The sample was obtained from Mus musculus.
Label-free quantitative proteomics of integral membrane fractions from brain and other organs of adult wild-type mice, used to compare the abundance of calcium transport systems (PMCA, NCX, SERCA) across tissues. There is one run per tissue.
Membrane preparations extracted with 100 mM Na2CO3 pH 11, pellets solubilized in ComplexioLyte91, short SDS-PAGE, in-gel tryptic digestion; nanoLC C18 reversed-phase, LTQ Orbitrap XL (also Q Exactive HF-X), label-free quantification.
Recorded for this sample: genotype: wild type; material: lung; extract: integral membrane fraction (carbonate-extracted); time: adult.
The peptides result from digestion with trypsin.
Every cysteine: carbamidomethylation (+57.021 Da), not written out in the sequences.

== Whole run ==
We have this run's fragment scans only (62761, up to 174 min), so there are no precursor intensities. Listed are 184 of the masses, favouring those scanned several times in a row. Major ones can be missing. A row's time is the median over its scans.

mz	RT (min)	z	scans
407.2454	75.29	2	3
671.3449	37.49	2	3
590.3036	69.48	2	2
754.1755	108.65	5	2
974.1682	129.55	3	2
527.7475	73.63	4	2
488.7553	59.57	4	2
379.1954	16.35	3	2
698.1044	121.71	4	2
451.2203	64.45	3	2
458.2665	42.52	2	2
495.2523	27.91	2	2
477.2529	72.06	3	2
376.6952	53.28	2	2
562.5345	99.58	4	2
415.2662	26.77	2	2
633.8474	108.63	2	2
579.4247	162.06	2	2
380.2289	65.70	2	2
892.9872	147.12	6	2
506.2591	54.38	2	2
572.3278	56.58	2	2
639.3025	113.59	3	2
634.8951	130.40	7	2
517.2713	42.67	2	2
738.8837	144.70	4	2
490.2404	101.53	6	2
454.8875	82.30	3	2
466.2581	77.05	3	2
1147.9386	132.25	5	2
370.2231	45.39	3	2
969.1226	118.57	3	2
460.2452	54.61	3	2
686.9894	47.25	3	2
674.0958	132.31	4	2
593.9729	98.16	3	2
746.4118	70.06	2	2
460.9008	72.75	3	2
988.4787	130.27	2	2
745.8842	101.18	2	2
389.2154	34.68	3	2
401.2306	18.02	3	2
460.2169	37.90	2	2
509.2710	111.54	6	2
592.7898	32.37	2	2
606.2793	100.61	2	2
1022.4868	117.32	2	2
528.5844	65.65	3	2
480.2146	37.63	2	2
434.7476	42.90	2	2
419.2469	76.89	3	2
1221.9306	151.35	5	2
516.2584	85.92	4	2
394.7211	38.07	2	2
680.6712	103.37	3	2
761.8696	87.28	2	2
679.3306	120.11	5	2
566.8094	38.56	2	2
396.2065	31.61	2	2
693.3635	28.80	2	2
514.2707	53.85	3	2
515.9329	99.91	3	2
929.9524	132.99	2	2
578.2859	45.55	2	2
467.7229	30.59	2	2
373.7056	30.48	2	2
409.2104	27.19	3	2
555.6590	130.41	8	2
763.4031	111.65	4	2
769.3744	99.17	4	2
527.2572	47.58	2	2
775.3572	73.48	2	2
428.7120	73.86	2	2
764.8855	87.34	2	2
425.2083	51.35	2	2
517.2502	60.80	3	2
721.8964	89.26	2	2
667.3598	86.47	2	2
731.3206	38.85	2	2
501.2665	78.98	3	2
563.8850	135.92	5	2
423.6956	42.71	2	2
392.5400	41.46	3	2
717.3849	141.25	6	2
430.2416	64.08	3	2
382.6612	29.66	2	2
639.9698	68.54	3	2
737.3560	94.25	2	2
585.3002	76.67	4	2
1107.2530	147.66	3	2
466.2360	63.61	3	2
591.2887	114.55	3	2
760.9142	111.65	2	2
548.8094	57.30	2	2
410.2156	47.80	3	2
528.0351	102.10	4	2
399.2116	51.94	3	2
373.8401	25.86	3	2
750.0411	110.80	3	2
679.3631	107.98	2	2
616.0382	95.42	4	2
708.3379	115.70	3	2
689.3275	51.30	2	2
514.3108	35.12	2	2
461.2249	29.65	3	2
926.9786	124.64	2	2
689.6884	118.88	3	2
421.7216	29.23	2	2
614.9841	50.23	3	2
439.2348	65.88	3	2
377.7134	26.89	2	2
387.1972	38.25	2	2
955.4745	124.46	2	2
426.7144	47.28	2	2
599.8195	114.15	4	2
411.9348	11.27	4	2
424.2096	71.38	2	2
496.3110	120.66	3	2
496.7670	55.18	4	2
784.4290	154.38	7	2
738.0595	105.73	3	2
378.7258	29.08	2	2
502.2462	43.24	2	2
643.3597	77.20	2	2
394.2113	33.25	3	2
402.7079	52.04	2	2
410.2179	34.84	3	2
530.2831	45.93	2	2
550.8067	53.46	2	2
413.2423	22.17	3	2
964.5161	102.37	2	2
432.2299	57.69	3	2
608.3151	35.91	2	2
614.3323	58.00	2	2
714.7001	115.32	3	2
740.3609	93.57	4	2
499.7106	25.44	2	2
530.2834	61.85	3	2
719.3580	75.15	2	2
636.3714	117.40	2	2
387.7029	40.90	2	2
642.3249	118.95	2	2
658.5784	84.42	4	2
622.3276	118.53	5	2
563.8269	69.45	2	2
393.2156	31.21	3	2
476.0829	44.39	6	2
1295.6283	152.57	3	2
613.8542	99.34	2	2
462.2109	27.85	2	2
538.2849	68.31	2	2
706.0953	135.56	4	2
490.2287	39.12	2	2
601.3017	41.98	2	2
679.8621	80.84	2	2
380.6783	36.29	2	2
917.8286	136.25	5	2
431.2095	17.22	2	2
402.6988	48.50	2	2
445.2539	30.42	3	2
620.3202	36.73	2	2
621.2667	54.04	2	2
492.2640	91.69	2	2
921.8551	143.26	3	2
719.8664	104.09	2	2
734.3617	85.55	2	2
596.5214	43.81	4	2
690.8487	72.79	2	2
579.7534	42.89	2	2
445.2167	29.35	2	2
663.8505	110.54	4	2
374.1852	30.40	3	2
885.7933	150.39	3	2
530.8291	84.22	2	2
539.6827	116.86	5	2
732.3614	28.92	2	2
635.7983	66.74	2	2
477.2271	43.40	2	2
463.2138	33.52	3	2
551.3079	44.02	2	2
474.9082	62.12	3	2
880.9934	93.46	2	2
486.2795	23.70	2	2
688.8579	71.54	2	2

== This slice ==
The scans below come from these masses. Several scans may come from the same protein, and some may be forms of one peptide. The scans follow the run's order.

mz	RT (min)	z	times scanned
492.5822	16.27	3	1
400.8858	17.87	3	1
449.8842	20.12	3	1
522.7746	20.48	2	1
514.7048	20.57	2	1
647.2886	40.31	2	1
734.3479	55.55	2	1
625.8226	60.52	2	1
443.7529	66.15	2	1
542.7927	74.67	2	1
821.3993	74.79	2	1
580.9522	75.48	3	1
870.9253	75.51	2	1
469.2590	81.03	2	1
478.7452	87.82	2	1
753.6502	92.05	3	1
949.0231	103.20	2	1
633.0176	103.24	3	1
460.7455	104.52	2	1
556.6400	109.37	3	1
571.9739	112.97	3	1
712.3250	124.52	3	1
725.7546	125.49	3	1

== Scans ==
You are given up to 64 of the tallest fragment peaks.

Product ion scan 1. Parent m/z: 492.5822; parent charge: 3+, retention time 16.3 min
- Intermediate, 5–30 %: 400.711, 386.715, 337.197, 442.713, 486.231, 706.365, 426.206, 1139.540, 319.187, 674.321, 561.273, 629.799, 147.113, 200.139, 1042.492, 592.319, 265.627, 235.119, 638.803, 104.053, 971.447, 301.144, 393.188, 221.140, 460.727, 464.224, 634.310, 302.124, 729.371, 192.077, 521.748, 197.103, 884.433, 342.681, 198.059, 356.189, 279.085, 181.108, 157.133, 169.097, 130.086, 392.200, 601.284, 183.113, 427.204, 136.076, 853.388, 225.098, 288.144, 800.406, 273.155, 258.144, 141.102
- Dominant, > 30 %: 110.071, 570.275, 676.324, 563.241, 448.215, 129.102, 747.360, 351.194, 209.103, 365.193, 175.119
Top candidate: KAHPASHAIDGSER - 99%
Peak assignments:
110.071  imm H
141.102  internal PA-CO
169.097  internal PA
175.119  y1
181.108  internal AH-CO
183.113  b2-NH3
197.103  internal SH-CO
200.139  b2
209.103  internal AH
225.098  internal SH
235.119  internal HP
319.187  b3-H2O
337.197  b3
356.189  b7-H2O 2+
365.193  b7 2+
392.200  b8-NH3 2+
393.188  internal HPAS
400.711  b8 2+
426.206  y12 3+
442.713  y8 2+
448.215  y4
464.224  internal PASHA
486.231  y9 2+
521.748  y10 2+
561.273  y11-H2O 2+
563.241  y5
570.275  y11 2+
592.319  b6
629.799  y12-H2O 2+
638.803  y12 2+
674.321  y13 2+
676.324  y6
729.371  b7
747.360  y7
971.447  y9
1042.492  y10
1139.540  y11

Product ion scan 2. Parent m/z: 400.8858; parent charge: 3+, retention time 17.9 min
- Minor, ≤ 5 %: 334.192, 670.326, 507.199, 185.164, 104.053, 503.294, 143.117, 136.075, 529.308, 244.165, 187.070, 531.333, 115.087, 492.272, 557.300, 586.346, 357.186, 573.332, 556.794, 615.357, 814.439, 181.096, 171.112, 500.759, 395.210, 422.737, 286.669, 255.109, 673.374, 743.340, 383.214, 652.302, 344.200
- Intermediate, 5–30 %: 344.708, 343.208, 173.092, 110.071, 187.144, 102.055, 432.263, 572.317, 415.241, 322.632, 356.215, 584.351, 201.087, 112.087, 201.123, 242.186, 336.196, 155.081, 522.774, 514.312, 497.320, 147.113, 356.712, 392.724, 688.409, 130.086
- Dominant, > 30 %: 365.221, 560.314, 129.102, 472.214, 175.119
Top candidate: AERDPTVTRR - 99%
Peak assignments:
102.055  imm E
112.087  imm R-NH3
173.092  a2
175.119  y1
201.087  b2
334.192  y8 3+
356.215  y6-H2O 2+
356.712  y6-NH3 2+
357.186  b3
365.221  y6 2+
395.210  prec-NH3 3+
415.241  y3-NH3
422.737  y7 2+
432.263  y3
472.214  b4
492.272  y8-NH3 2+
514.312  y4-NH3
531.333  y4
556.794  y9-NH3 2+
557.300  y9-NH3 2+ 13C
615.357  y5-NH3
652.302  b6-H2O
670.326  b6

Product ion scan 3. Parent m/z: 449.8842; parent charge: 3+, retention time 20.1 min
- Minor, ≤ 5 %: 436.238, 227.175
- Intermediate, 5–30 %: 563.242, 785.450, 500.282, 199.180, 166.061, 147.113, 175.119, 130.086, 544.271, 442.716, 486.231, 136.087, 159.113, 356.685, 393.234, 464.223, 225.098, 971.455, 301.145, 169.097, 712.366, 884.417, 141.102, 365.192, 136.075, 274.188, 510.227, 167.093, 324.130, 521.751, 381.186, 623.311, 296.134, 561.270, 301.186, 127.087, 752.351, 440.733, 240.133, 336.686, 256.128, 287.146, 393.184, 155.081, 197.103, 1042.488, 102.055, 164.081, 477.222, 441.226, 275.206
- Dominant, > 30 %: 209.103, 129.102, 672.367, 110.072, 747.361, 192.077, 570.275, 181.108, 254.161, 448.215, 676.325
Compared with scan 1, the neutral mass is about 128.09 Da lighter. The peaks in common include scan 1's y6, y7, y8 2+, y9, y9 2+, y10, y10 2+ and y11 2+. Shifted by that mass, divided by the ion's charge: that scan's b3 to 209.103 (b2 here), b6 to 464.223 (b5 here), b7 2+ to 301.145 (b6 2+ here).
Top candidate: AHPASHAIDGSER - 99%
Peak assignments:
102.055  imm E
110.072  imm H
141.102  internal PA-CO
169.097  internal PA
175.119  y1
181.108  a2
197.103  internal SH-CO
209.103  b2
225.098  internal SH
256.128  internal PAS
296.134  internal ASH
301.145  b6 2+
393.184  internal HPAS
442.716  y8 2+
448.215  y4
464.223  b5
477.222  y9-H2O 2+
486.231  y9 2+
521.751  y10 2+
561.270  y11-H2O 2+
563.242  y5
570.275  y11 2+
676.325  y6
747.361  y7
884.417  y8
971.455  y9
1042.488  y10
Probable second peptide in the scan: ILKNEGPK, charge 2, m/z 449.77; its peaks: y1 147.113, b2 227.175, y3 301.186, y5 544.271, y6 672.367, y7 785.450

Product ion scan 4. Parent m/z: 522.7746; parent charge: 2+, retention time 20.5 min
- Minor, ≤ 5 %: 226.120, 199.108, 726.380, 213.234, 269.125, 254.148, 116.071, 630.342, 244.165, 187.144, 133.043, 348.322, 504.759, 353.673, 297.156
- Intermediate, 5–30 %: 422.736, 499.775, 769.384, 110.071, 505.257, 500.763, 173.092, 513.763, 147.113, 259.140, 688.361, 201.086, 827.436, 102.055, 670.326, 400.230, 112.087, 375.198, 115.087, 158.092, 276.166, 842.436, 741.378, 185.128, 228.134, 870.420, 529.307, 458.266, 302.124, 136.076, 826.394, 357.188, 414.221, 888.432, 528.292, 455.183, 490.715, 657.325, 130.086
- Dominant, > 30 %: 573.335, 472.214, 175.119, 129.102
Relative to scan 2, the neutral mass is about 156.10 Da lighter. Shared peaks include that scan's b2, b3, b4 and y1. Shifted by that mass: that scan's y3 to 276.166 (y2 here).
Top candidate: AERDPTVTR - 99%
Peak assignments:
102.055  imm E
112.087  imm R-NH3
158.092  y1-NH3
173.092  a2
175.119  y1
199.108  internal PT
201.086  b2
259.140  y2-NH3
276.166  y2
357.188  b3
414.221  y7-NH3 2+
422.736  y7 2+
455.183  b4-NH3
458.266  y4-H2O
472.214  b4
513.763  prec-H2O 2+
573.335  y5
688.361  y6
769.384  b7
827.436  y7-NH3

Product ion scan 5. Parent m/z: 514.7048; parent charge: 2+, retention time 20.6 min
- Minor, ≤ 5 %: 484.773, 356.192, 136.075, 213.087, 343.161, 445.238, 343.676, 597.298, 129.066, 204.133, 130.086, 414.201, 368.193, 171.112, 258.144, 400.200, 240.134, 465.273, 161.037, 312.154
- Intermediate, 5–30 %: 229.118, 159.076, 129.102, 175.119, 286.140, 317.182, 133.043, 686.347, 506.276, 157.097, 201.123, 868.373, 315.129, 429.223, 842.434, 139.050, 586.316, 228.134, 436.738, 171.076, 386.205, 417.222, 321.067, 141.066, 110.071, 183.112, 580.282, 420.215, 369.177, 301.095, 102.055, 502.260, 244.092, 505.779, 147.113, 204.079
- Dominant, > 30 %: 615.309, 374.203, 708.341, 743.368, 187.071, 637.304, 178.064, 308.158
Top candidate: CCAGYNQR - 99%
Peak assignments:
133.043  a1
136.075  imm Y
175.119  y1
321.067  b2
417.222  y3
580.282  y4
637.304  y5
708.341  y6
868.373  y7

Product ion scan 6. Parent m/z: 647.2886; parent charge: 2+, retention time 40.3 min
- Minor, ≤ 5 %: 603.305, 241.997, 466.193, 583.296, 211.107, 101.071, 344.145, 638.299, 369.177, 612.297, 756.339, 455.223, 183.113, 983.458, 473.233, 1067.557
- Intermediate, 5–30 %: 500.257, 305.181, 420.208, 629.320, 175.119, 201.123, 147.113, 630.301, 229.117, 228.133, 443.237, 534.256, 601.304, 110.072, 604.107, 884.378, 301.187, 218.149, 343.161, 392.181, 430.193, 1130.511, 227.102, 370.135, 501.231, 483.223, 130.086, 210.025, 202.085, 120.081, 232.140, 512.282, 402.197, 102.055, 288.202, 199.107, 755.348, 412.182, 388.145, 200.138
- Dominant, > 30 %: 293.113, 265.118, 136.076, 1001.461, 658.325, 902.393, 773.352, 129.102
Top candidate: YEVEDGTGPNGR - 99%
Peak assignments:
102.055  imm E
136.076  imm Y
175.119  y1
201.123  internal EV-CO
211.107  internal EV-H2O
229.117  internal EV
232.140  y2
265.118  a2
293.113  b2
344.145  internal VED
392.181  b3
443.237  y4
500.257  y5
501.231  y10 2+
583.296  y6-H2O
601.304  y6
658.325  y7
755.348  y8-H2O
773.352  y8
884.378  y9-H2O
902.393  y9
983.458  y10-H2O
1001.461  y10
1130.511  y11

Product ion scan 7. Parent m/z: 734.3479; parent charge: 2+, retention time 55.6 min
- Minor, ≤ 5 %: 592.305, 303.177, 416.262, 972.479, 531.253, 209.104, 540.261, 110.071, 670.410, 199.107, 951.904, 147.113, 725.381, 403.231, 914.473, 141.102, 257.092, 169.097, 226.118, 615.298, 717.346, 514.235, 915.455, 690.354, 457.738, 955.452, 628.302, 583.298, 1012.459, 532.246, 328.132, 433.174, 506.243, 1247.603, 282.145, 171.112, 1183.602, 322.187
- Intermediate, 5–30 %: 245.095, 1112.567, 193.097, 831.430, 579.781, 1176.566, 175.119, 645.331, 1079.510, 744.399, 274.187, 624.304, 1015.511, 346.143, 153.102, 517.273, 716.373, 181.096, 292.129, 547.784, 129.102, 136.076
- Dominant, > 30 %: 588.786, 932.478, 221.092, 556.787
Top candidate: GYAPM(ox)TSVQNEVR - 99%
Peak assignments:
136.076  imm Y
141.102  internal AP-CO
169.097  internal AP
175.119  y1
193.097  a2
221.092  b2
245.095  internal PM(ox)
274.187  y2
292.129  b3
328.132  internal PM(ox)T-H2O
346.143  internal PM(ox)T
403.231  y3
433.174  internal PM(ox)TS
457.738  y8-H2O 2+
517.273  y4
531.253  y9-H2O 2+
532.246  internal PM(ox)TSV
540.261  y9 2+
556.787  y10-CH4SO 2+
579.781  y10-H2O 2+
588.786  y10 2+
592.305  y11-CH4SO 2+
615.298  y11-H2O 2+
624.304  y11 2+
628.302  y5-NH3
645.331  y5
744.399  y6
831.430  y7
914.473  y8-H2O
915.455  y8-NH3
932.478  y8
1015.511  y9-CH4SO
1079.510  y9
1112.567  y10-CH4SO
1176.566  y10
1183.602  y11-CH4SO
1247.603  y11

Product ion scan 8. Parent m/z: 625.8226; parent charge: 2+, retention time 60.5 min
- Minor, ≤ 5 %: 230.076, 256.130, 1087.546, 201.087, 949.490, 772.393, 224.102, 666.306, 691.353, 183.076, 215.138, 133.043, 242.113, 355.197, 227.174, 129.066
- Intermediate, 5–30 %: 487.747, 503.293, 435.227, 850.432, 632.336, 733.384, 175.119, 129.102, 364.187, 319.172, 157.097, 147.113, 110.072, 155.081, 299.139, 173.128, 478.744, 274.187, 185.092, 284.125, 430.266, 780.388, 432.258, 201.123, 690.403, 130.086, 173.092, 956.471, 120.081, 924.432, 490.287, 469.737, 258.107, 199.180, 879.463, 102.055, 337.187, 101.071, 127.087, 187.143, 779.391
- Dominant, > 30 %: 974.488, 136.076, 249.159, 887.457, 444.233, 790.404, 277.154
Top candidate: YISPGTEAISGR - 99%
Peak assignments:
102.055  imm E
127.087  internal PG-CO
136.076  imm Y
155.081  internal PG
157.097  internal SP-CO
173.092  internal EA-CO
173.128  internal IS-CO
175.119  y1
183.076  internal EA-H2O
185.092  internal SP
201.087  internal EA
201.123  internal IS
224.102  internal SPG-H2O
242.113  internal SPG
249.159  a2
256.130  internal PGT
277.154  b2
319.172  y3
355.197  internal ISPG
364.187  b3
432.258  y4
435.227  y9-H2O 2+
444.233  y9 2+
478.744  y10-H2O 2+
487.747  y10 2+
503.293  y5
632.336  y6
733.384  y7
772.393  y8-H2O
790.404  y8
887.457  y9
956.471  y10-H2O
974.488  y10

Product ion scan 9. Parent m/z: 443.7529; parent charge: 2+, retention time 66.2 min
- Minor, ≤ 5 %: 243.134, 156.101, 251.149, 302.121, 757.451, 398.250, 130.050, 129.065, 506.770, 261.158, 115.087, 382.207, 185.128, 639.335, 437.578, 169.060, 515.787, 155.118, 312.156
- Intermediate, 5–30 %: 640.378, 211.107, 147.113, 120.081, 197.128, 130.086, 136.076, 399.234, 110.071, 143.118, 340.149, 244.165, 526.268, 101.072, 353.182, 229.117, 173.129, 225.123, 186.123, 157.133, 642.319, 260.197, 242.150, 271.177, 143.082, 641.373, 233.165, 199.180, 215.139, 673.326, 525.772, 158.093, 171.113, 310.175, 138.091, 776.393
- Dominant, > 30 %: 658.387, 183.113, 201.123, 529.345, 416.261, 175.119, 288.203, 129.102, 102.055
Top candidate: EVELQLR - 99%
Peak assignments:
101.072  imm Q
102.055  a1
158.093  y1-NH3
175.119  y1
201.123  a2
211.107  b2-H2O
215.139  internal EL-CO
225.123  internal EL-H2O
229.117  b2
242.150  internal LQ
243.134  internal EL
271.177  y2-NH3
288.203  y2
340.149  b3-H2O
398.250  y3-H2O
399.234  y3-NH3
416.261  y3
529.345  y4
640.378  y5-H2O
658.387  y5
757.451  y6

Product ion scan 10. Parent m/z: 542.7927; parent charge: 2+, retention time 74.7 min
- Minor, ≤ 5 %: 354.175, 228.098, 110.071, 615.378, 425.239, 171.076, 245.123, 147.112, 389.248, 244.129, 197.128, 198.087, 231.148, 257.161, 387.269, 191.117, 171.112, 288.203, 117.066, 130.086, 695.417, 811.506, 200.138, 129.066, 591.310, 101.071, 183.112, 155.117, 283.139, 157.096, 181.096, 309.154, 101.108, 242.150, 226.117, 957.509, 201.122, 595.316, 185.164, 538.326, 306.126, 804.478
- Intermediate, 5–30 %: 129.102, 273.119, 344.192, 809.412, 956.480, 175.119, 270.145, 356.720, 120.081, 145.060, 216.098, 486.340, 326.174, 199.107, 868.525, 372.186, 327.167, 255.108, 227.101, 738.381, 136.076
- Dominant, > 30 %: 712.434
Top candidate: KFAFSDTLR - 99%
Peak assignments:
101.108  a1
120.081  imm F
175.119  y1
244.129  y4-NH3 2+
288.203  y2
389.248  y3
591.310  y5
738.381  y6
809.412  y7
956.480  y8
Probable second peptide in the scan: SGAGVPEVVLR, charge 2, m/z 542.31; its peaks: b2 145.060, b3 216.098, b4 273.119, b5 372.186, y3 387.269, y4 486.340, y5 615.378, y6 712.434, y7 811.506, y8 868.525

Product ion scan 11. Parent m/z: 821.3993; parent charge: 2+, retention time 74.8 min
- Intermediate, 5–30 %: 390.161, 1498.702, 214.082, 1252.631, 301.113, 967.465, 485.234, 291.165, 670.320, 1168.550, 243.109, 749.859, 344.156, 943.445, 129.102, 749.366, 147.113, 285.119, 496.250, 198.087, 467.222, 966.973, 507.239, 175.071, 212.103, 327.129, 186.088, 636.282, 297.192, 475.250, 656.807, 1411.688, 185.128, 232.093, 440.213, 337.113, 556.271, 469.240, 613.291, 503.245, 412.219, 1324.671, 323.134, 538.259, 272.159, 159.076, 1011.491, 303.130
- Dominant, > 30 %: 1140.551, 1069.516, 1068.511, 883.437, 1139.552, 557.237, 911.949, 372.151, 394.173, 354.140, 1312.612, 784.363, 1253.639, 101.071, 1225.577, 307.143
Top candidate: SSGSALAGQVNIYSCK - 99%
Peak assignments:
101.071  imm Q
129.102  y1-H2O
147.113  y1
159.076  internal SA
175.071  b2
185.128  internal AL
186.088  internal GQ
214.082  b3-H2O
232.093  b3
272.159  internal SAL
301.113  b4-H2O
303.130  internal SGSA
307.143  y2
372.151  b5-H2O
390.161  b5
394.173  y3
475.250  a6
485.234  b6-H2O
503.245  b6
556.271  b7-H2O
557.237  y4
613.291  b8-H2O
670.320  y5
784.363  y6
883.437  y7
1011.491  y8
1068.511  y9
1069.516  y9 13C
1139.552  y10
1140.551  y10 13C
1252.631  y11
1253.639  y11 13C
Probable second peptide in the scan: GGQTGLQGPGLSVSGPQGHLESESGK, charge 3, m/z 822.07; its peaks: b3 243.109, y3 291.165, b4 344.156, y5 507.239, y6 636.282, y7 749.366, y9 943.445, y11 1168.550, y12 1225.577, y13 1312.612, y15 1498.702

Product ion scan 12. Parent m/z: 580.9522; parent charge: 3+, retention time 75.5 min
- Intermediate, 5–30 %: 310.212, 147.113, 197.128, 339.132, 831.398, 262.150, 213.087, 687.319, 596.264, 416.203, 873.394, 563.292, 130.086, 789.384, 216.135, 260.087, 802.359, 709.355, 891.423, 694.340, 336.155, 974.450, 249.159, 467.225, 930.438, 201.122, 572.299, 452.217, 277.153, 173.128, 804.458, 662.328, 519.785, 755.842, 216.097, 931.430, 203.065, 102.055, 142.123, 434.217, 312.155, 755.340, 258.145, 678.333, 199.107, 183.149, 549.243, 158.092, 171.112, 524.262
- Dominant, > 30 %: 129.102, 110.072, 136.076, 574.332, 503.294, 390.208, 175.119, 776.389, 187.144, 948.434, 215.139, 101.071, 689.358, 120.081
Top candidate: ITLYSSQGDSDALQSR - 99%
Peak assignments:
101.071  imm Q
136.076  imm Y
158.092  y1-NH3
175.119  y1
187.144  a2
197.128  b2-H2O
203.065  internal DS
215.139  b2
216.097  internal SQ
249.159  internal LY-CO
260.087  internal GDS
262.150  y2
277.153  internal LY
310.212  b3-H2O
390.208  y3
503.294  y4
574.332  y5
689.358  y6
755.340  y14-NH3 2+
755.842  y14-NH3 2+ 13C
776.389  y7
873.394  y8-H2O
891.423  y8
930.438  y9-H2O
948.434  y9

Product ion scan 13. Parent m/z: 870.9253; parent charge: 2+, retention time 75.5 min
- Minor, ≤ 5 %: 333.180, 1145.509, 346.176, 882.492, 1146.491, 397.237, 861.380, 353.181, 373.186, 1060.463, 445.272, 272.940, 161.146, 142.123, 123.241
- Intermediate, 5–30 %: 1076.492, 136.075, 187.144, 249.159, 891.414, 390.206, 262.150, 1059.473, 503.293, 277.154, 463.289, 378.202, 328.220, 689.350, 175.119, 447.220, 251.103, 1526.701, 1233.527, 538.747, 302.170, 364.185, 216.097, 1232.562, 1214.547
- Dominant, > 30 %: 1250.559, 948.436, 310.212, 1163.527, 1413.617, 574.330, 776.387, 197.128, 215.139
Same neutral mass as scan 12, in a different charge state and at about the same time. Shared peaks include that scan's y2, y3, y4, y5, y6, y7, y8 and y9.
Top candidate: ITLYSSQGDSDALQSR - 99%
Peak assignments:
136.075  imm Y
175.119  y1
187.144  a2
197.128  b2-H2O
215.139  b2
216.097  internal SQ
249.159  internal LY-CO
251.103  internal YS
262.150  y2
277.154  internal LY
310.212  b3-H2O
328.220  b3
346.176  internal LYS-H2O
364.185  internal LYS
373.186  y3-NH3
378.202  internal TLY
390.206  y3
503.293  y4
538.747  y10 2+
574.330  y5
689.350  y6
776.387  y7
891.414  y8
948.436  y9
1059.473  y10-NH3
1076.492  y10
1145.509  y11-H2O
1146.491  y11-NH3
1163.527  y11
1233.527  y12-NH3
1250.559  y12
1413.617  y13
1526.701  y14

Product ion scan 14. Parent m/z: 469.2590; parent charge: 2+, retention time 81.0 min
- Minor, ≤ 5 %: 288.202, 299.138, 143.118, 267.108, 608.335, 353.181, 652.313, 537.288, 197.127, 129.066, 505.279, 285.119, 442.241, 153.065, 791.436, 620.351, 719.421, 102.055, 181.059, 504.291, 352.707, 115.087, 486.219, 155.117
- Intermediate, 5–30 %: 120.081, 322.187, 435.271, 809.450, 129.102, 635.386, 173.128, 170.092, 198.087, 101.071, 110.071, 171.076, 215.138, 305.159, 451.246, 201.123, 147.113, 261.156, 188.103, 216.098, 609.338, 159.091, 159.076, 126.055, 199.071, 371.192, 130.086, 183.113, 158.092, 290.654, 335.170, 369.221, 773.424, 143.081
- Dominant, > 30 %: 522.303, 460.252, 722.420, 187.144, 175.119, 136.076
Top candidate: QSSLSLFR - 99%
Peak assignments:
101.071  a1
120.081  imm F
158.092  y1-NH3
173.128  internal SL-CO
175.119  y1
183.113  internal SL-H2O
188.103  a2
198.087  b2-H2O
199.071  b2-NH3
201.123  internal SL
216.098  b2
285.119  b3-H2O
305.159  y2-NH3
322.187  y2
352.707  y6-H2O 2+
435.271  y3
460.252  prec-H2O 2+
486.219  b5-NH3
504.291  y4-H2O
505.279  y4-NH3
522.303  y4
635.386  y5
722.420  y6
791.436  y7-H2O
809.450  y7

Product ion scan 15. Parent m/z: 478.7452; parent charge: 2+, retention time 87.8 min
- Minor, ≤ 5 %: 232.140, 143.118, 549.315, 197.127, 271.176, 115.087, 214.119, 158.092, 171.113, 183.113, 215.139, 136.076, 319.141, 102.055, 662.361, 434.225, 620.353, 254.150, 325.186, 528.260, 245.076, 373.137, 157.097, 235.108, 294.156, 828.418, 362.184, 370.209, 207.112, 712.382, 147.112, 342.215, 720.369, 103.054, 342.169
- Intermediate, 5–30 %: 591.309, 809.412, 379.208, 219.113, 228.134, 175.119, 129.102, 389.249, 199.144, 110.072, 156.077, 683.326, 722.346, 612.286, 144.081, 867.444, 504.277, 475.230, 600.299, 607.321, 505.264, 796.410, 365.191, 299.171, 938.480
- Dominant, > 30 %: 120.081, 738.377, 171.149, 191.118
Compared with scan 10, this peptide measures about 128.09 Da lighter. Recurring here: scan 10's y1, y3, y5, y6 and y7.
Top candidate: FAFSDTLR - 99%
Peak assignments:
120.081  imm F
158.092  y1-NH3
175.119  y1
191.118  a2
197.127  internal TL-H2O
207.112  internal FS-CO
215.139  internal TL
219.113  b2
235.108  internal FS
271.176  y2-NH3
389.249  y3
504.277  y4
591.309  y5
720.369  y6-H2O
738.377  y6
809.412  y7
Probable second peptide in the scan: KVDQELDEVFGR, charge 3, m/z 478.91; its peaks: y2 232.140, y3 379.208, b5 600.299, y5 607.321, y6 722.346

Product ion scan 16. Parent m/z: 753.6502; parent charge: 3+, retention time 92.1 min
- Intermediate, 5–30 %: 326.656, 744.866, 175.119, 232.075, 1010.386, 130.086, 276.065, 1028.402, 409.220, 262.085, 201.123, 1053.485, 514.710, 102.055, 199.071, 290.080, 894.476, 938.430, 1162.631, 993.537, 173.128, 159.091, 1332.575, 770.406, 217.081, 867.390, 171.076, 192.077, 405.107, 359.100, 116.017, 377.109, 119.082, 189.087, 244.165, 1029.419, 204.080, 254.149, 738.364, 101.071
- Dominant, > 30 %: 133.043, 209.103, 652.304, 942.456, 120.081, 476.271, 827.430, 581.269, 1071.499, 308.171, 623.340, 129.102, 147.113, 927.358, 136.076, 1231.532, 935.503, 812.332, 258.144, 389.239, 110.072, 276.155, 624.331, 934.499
Top candidate: AHVTGDACDTCEDGFFSLEK - 99%
Peak assignments:
102.055  imm E
110.072  imm H
120.081  imm F
129.102  y1-H2O
130.086  y1-NH3
133.043  imm C(cam)
147.113  y1
173.128  internal VT-CO
189.087  internal DT-CO
199.071  internal DT-H2O
201.123  internal VT
204.080  internal AC-CO
209.103  b2
217.081  internal DT
232.075  internal AC
258.144  y2-H2O
262.085  internal TC
276.065  internal CD
276.155  y2
290.080  internal CE
308.171  b3
326.656  b7 2+
389.239  y3
405.107  internal CED
409.220  b4
476.271  y4
514.710  b10 2+
581.269  b6
623.340  y5
652.304  b7
770.406  y6
812.332  b8
827.430  y7
927.358  b9
942.456  y8
1028.402  b10
1053.485  y9-H2O
1071.499  y9
1231.532  y10
1332.575  y11

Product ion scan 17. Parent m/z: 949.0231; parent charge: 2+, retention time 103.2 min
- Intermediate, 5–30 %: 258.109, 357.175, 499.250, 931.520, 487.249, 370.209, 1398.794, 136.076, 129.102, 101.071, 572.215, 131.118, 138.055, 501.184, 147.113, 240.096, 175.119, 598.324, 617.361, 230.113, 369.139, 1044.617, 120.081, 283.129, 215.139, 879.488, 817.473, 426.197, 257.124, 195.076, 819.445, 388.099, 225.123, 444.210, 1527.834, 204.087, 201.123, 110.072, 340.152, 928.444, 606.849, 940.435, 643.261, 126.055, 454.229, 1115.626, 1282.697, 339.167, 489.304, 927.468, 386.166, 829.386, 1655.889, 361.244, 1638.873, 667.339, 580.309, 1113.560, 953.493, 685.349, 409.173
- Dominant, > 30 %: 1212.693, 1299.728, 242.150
Top candidate: LQQEVSPALNSLQQTLK - 99%
Peak assignments:
101.071  imm Q
129.102  y1-H2O
147.113  y1
201.123  internal SL
215.139  internal TL
225.123  b2-NH3
230.113  internal QT
240.096  internal QE-H2O
242.150  b2
257.124  internal QQ
258.109  internal QE
339.167  internal QEV-H2O
357.175  internal QEV
361.244  y3
370.209  b3
386.166  internal QQE
444.210  internal QEVS
489.304  y4
499.250  b4
580.309  b5-H2O
598.324  b5
606.849  y11 2+
617.361  y5
667.339  b6-H2O
685.349  b6
817.473  y7
819.445  y15-H2O 2+
931.520  y8
1212.693  y11
1282.697  y12-NH3
1299.728  y12
1398.794  y13
1527.834  y14
1638.873  y15-NH3
1655.889  y15

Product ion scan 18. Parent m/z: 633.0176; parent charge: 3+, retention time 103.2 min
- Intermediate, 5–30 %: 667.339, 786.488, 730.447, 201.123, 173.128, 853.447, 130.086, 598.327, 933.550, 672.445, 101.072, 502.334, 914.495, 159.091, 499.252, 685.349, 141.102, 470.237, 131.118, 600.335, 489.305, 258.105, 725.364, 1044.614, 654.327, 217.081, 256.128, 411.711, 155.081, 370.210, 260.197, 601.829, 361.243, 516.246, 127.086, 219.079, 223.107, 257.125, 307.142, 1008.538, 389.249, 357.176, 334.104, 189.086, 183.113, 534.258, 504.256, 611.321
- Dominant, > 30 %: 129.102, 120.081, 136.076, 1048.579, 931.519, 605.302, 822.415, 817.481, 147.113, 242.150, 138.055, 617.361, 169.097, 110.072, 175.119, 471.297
The same neutral mass as scan 17, in a different charge state and at about the same time. Recurring here: that scan's b5, b6, y1, y3, y4, y5, y7 and y8.
Top candidate: LQQEVSPALNSLQQTLK - 99%
Peak assignments:
101.072  imm Q
129.102  y1-H2O
130.086  y1-NH3
147.113  y1
242.150  b2
256.128  internal SPA
260.197  y2
357.176  internal QEV
361.243  y3
370.210  b3
471.297  y4-H2O
489.305  y4
499.252  b4
598.327  b5
600.335  y5-NH3
617.361  y5
667.339  b6-H2O
685.349  b6
730.447  y6
817.481  y7
853.447  b8
914.495  y8-NH3
931.519  y8
1044.614  y9
Probable second peptide in the scan: AM(ox)DFNGILTIR, charge 2, m/z 633.83; its peaks: y1 175.119, b2 219.079, b3 334.104, y3 389.249, y4 502.334, y6 672.445, y7 786.488, y8 933.550, y9 1048.579

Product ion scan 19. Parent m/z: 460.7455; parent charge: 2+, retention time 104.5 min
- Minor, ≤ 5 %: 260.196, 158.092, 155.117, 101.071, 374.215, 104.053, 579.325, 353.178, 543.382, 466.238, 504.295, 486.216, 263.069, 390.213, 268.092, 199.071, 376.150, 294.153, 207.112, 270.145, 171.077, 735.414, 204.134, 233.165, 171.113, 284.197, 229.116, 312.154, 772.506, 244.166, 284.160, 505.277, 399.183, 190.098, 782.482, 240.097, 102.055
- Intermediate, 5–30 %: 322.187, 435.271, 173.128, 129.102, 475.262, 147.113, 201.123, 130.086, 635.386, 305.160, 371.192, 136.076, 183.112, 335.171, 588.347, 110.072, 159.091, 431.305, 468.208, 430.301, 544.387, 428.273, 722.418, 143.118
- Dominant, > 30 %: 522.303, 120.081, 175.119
Relative to scan 14, the neutral mass is about 17.03 Da lighter. Recurring here: that scan's y1, y2, y3, y4, y5 and y6. Shifted by that mass: scan 14's b2 to 199.071.
Top candidate: (pyro)-QSSLSLFR - 99%
Peak assignments:
101.071  imm Q
120.081  imm F
158.092  y1-NH3
171.077  a2
173.128  internal SL-CO
175.119  y1
183.112  internal SL-H2O
199.071  b2
201.123  internal SL
268.092  b3-H2O
305.160  y2-NH3
322.187  y2
371.192  a4
399.183  b4
435.271  y3
468.208  b5-H2O
486.216  b5
504.295  y4-H2O
505.277  y4-NH3
522.303  y4
635.386  y5
722.418  y6

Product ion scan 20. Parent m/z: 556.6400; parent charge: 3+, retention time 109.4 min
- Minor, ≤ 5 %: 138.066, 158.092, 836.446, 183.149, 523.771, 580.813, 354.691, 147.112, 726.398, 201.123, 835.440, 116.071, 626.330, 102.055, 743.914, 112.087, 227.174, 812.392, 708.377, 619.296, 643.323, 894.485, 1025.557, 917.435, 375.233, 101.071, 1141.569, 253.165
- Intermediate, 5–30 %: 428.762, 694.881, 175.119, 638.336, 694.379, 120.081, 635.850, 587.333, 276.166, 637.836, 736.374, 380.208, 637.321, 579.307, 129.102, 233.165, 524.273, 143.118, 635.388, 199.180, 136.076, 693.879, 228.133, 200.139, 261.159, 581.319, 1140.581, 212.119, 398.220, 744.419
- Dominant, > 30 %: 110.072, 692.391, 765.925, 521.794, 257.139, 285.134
Top candidate: HFLLDGELRPLAMR - 99%
Peak assignments:
102.055  imm E
110.072  imm H
112.087  imm R-NH3
120.081  imm F
158.092  y1-NH3
175.119  y1
199.180  internal LL-CO
227.174  internal LL
233.165  internal FL-CO
257.139  a2
261.159  internal FL
285.134  b2
380.208  b3-H2O
398.220  b3
428.762  y7 2+
521.794  y9 2+
579.307  y10 2+
580.813  b10-H2O 2+
581.319  b10-H2O 2+ 13C
587.333  y5
626.330  b5
635.850  y11 2+
692.391  y12 2+
765.925  y13 2+
812.392  b7
1025.557  y9-NH3
1140.581  y10-NH3

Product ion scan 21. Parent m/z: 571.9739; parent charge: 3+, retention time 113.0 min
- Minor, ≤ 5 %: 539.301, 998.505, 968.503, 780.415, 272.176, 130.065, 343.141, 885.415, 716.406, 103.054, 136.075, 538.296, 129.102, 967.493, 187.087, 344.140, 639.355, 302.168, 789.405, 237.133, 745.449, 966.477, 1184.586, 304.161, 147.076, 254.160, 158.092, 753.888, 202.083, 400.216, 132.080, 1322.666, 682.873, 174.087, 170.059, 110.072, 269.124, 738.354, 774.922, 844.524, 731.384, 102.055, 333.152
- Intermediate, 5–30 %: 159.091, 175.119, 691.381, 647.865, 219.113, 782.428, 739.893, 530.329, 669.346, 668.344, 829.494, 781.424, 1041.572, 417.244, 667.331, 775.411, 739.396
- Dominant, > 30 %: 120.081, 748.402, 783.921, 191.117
Top candidate: FANSPRPDLWILER - 99%
Peak assignments:
102.055  imm E
120.081  imm F
158.092  y1-NH3
159.091  imm W
174.087  internal NS-CO
175.119  y1
191.117  a2
202.083  internal NS
219.113  b2
254.160  internal PR
304.161  y2
333.152  b3
400.216  y3-NH3
417.244  y3
530.329  y4
639.355  y10-NH3 2+
647.865  y10 2+
682.873  y11-NH3 2+
691.381  y11 2+
716.406  y5
739.396  y12-H2O 2+
739.893  y12-NH3 2+
748.402  y12 2+
774.922  y13-H2O 2+
775.411  y13-NH3 2+
783.921  y13 2+
829.494  y6
885.415  b8
998.505  b9
1041.572  y8
1184.586  b10

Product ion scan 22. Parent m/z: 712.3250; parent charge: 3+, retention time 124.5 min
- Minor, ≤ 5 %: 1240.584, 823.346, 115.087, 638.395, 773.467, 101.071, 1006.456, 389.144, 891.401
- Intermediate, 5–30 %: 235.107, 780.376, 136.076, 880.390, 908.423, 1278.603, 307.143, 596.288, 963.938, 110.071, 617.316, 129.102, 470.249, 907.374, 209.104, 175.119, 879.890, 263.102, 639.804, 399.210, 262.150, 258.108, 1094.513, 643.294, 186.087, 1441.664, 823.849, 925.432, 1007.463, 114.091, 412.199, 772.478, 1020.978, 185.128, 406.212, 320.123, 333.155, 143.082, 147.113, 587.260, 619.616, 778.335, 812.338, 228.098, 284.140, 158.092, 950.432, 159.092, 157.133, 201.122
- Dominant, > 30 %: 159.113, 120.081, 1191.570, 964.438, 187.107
Top candidate: SVDFGSTYSPWQYFAHSR - 99%
Peak assignments:
101.071  imm Q
110.071  imm H
120.081  imm F
136.076  imm Y
158.092  y1-NH3
159.092  imm W
159.113  a2
175.119  y1
187.107  b2
209.104  internal AH
235.107  internal DF-CO
262.150  y2
263.102  internal DF
284.140  internal PW
320.123  internal DFG
399.210  y3
412.199  internal PWQ
470.249  y4
596.288  y9 2+
617.316  y5
639.804  y10 2+
780.376  y6
891.401  y7-NH3
1094.513  y8
1191.570  y9
1278.603  y10
1441.664  y11

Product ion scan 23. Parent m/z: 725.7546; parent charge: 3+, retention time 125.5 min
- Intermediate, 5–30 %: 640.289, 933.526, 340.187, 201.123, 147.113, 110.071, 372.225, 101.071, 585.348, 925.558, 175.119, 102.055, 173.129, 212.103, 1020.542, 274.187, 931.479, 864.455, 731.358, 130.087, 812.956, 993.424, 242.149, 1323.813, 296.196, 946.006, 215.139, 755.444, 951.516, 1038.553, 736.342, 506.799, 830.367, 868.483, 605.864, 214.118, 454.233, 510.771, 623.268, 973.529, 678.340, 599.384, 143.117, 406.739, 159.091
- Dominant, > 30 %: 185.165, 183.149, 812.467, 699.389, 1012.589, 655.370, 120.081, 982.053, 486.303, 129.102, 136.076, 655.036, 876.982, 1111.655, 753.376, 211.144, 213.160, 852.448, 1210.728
Top candidate: IVPLENGEIVVSLINGRPGAK - 99%
Peak assignments:
102.055  imm E
129.102  y1-H2O
130.087  y1-NH3
147.113  y1
183.149  internal PL-CO
185.165  a2
201.123  y2-NH3
211.144  internal PL
213.160  b2
340.187  internal PLE
372.225  y4
406.739  y8 2+
454.233  internal PLEN
506.799  y10 2+
585.348  y6
605.864  y12 2+
655.036  y19 3+
655.370  y19 3+ 13C
699.389  y7
755.444  y15 2+
812.467  y8
852.448  b8
876.982  y17 2+
925.558  y9
933.526  y18 2+
982.053  y19 2+
1012.589  y10
1111.655  y11
1210.728  y12
1323.813  y13

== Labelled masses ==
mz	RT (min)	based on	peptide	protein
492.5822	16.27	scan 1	KAHPASHAIDGSER	Lama3
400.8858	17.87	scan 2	AERDPTVTRR	Lama3
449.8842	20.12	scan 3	AHPASHAIDGSER	Lama3
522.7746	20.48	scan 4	AERDPTVTR	Lama3
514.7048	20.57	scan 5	CCAGYNQR	Lama3
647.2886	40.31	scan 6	YEVEDGTGPNGR	Lama3
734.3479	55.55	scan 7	GYAPM(ox)TSVQNEVR	Lama3
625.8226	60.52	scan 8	YISPGTEAISGR	Lama3
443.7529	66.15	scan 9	EVELQLR	Lama3
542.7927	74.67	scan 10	KFAFSDTLR	Lama3
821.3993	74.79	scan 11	SSGSALAGQVNIYSCK	Lama3
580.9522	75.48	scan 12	ITLYSSQGDSDALQSR	Lama3
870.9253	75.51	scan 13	ITLYSSQGDSDALQSR	Lama3
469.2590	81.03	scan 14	QSSLSLFR	Lama3
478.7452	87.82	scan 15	FAFSDTLR	Lama3
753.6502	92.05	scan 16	AHVTGDACDTCEDGFFSLEK	Lama3
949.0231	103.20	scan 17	LQQEVSPALNSLQQTLK	a variant or close relative of Lama3
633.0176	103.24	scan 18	LQQEVSPALNSLQQTLK	a variant or close relative of Lama3
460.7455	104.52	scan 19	(pyro)-QSSLSLFR	Lama3
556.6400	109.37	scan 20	HFLLDGELRPLAMR	Lama3
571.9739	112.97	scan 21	FANSPRPDLWILER	Lama3
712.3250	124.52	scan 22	SVDFGSTYSPWQYFAHSR	Lama3
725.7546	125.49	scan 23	IVPLENGEIVVSLINGRPGAK	Lama3

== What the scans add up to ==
- Scans 1, 2, 3, 4, 5, 6, 7, 8, 9, 10, 11, 12, 13, 14, 15, 16, 17, 18, 19, 20, 21, 22 and 23: 20 peptides of Laminin subunit alpha-3 (Lama3, Q61789) or of its close relatives.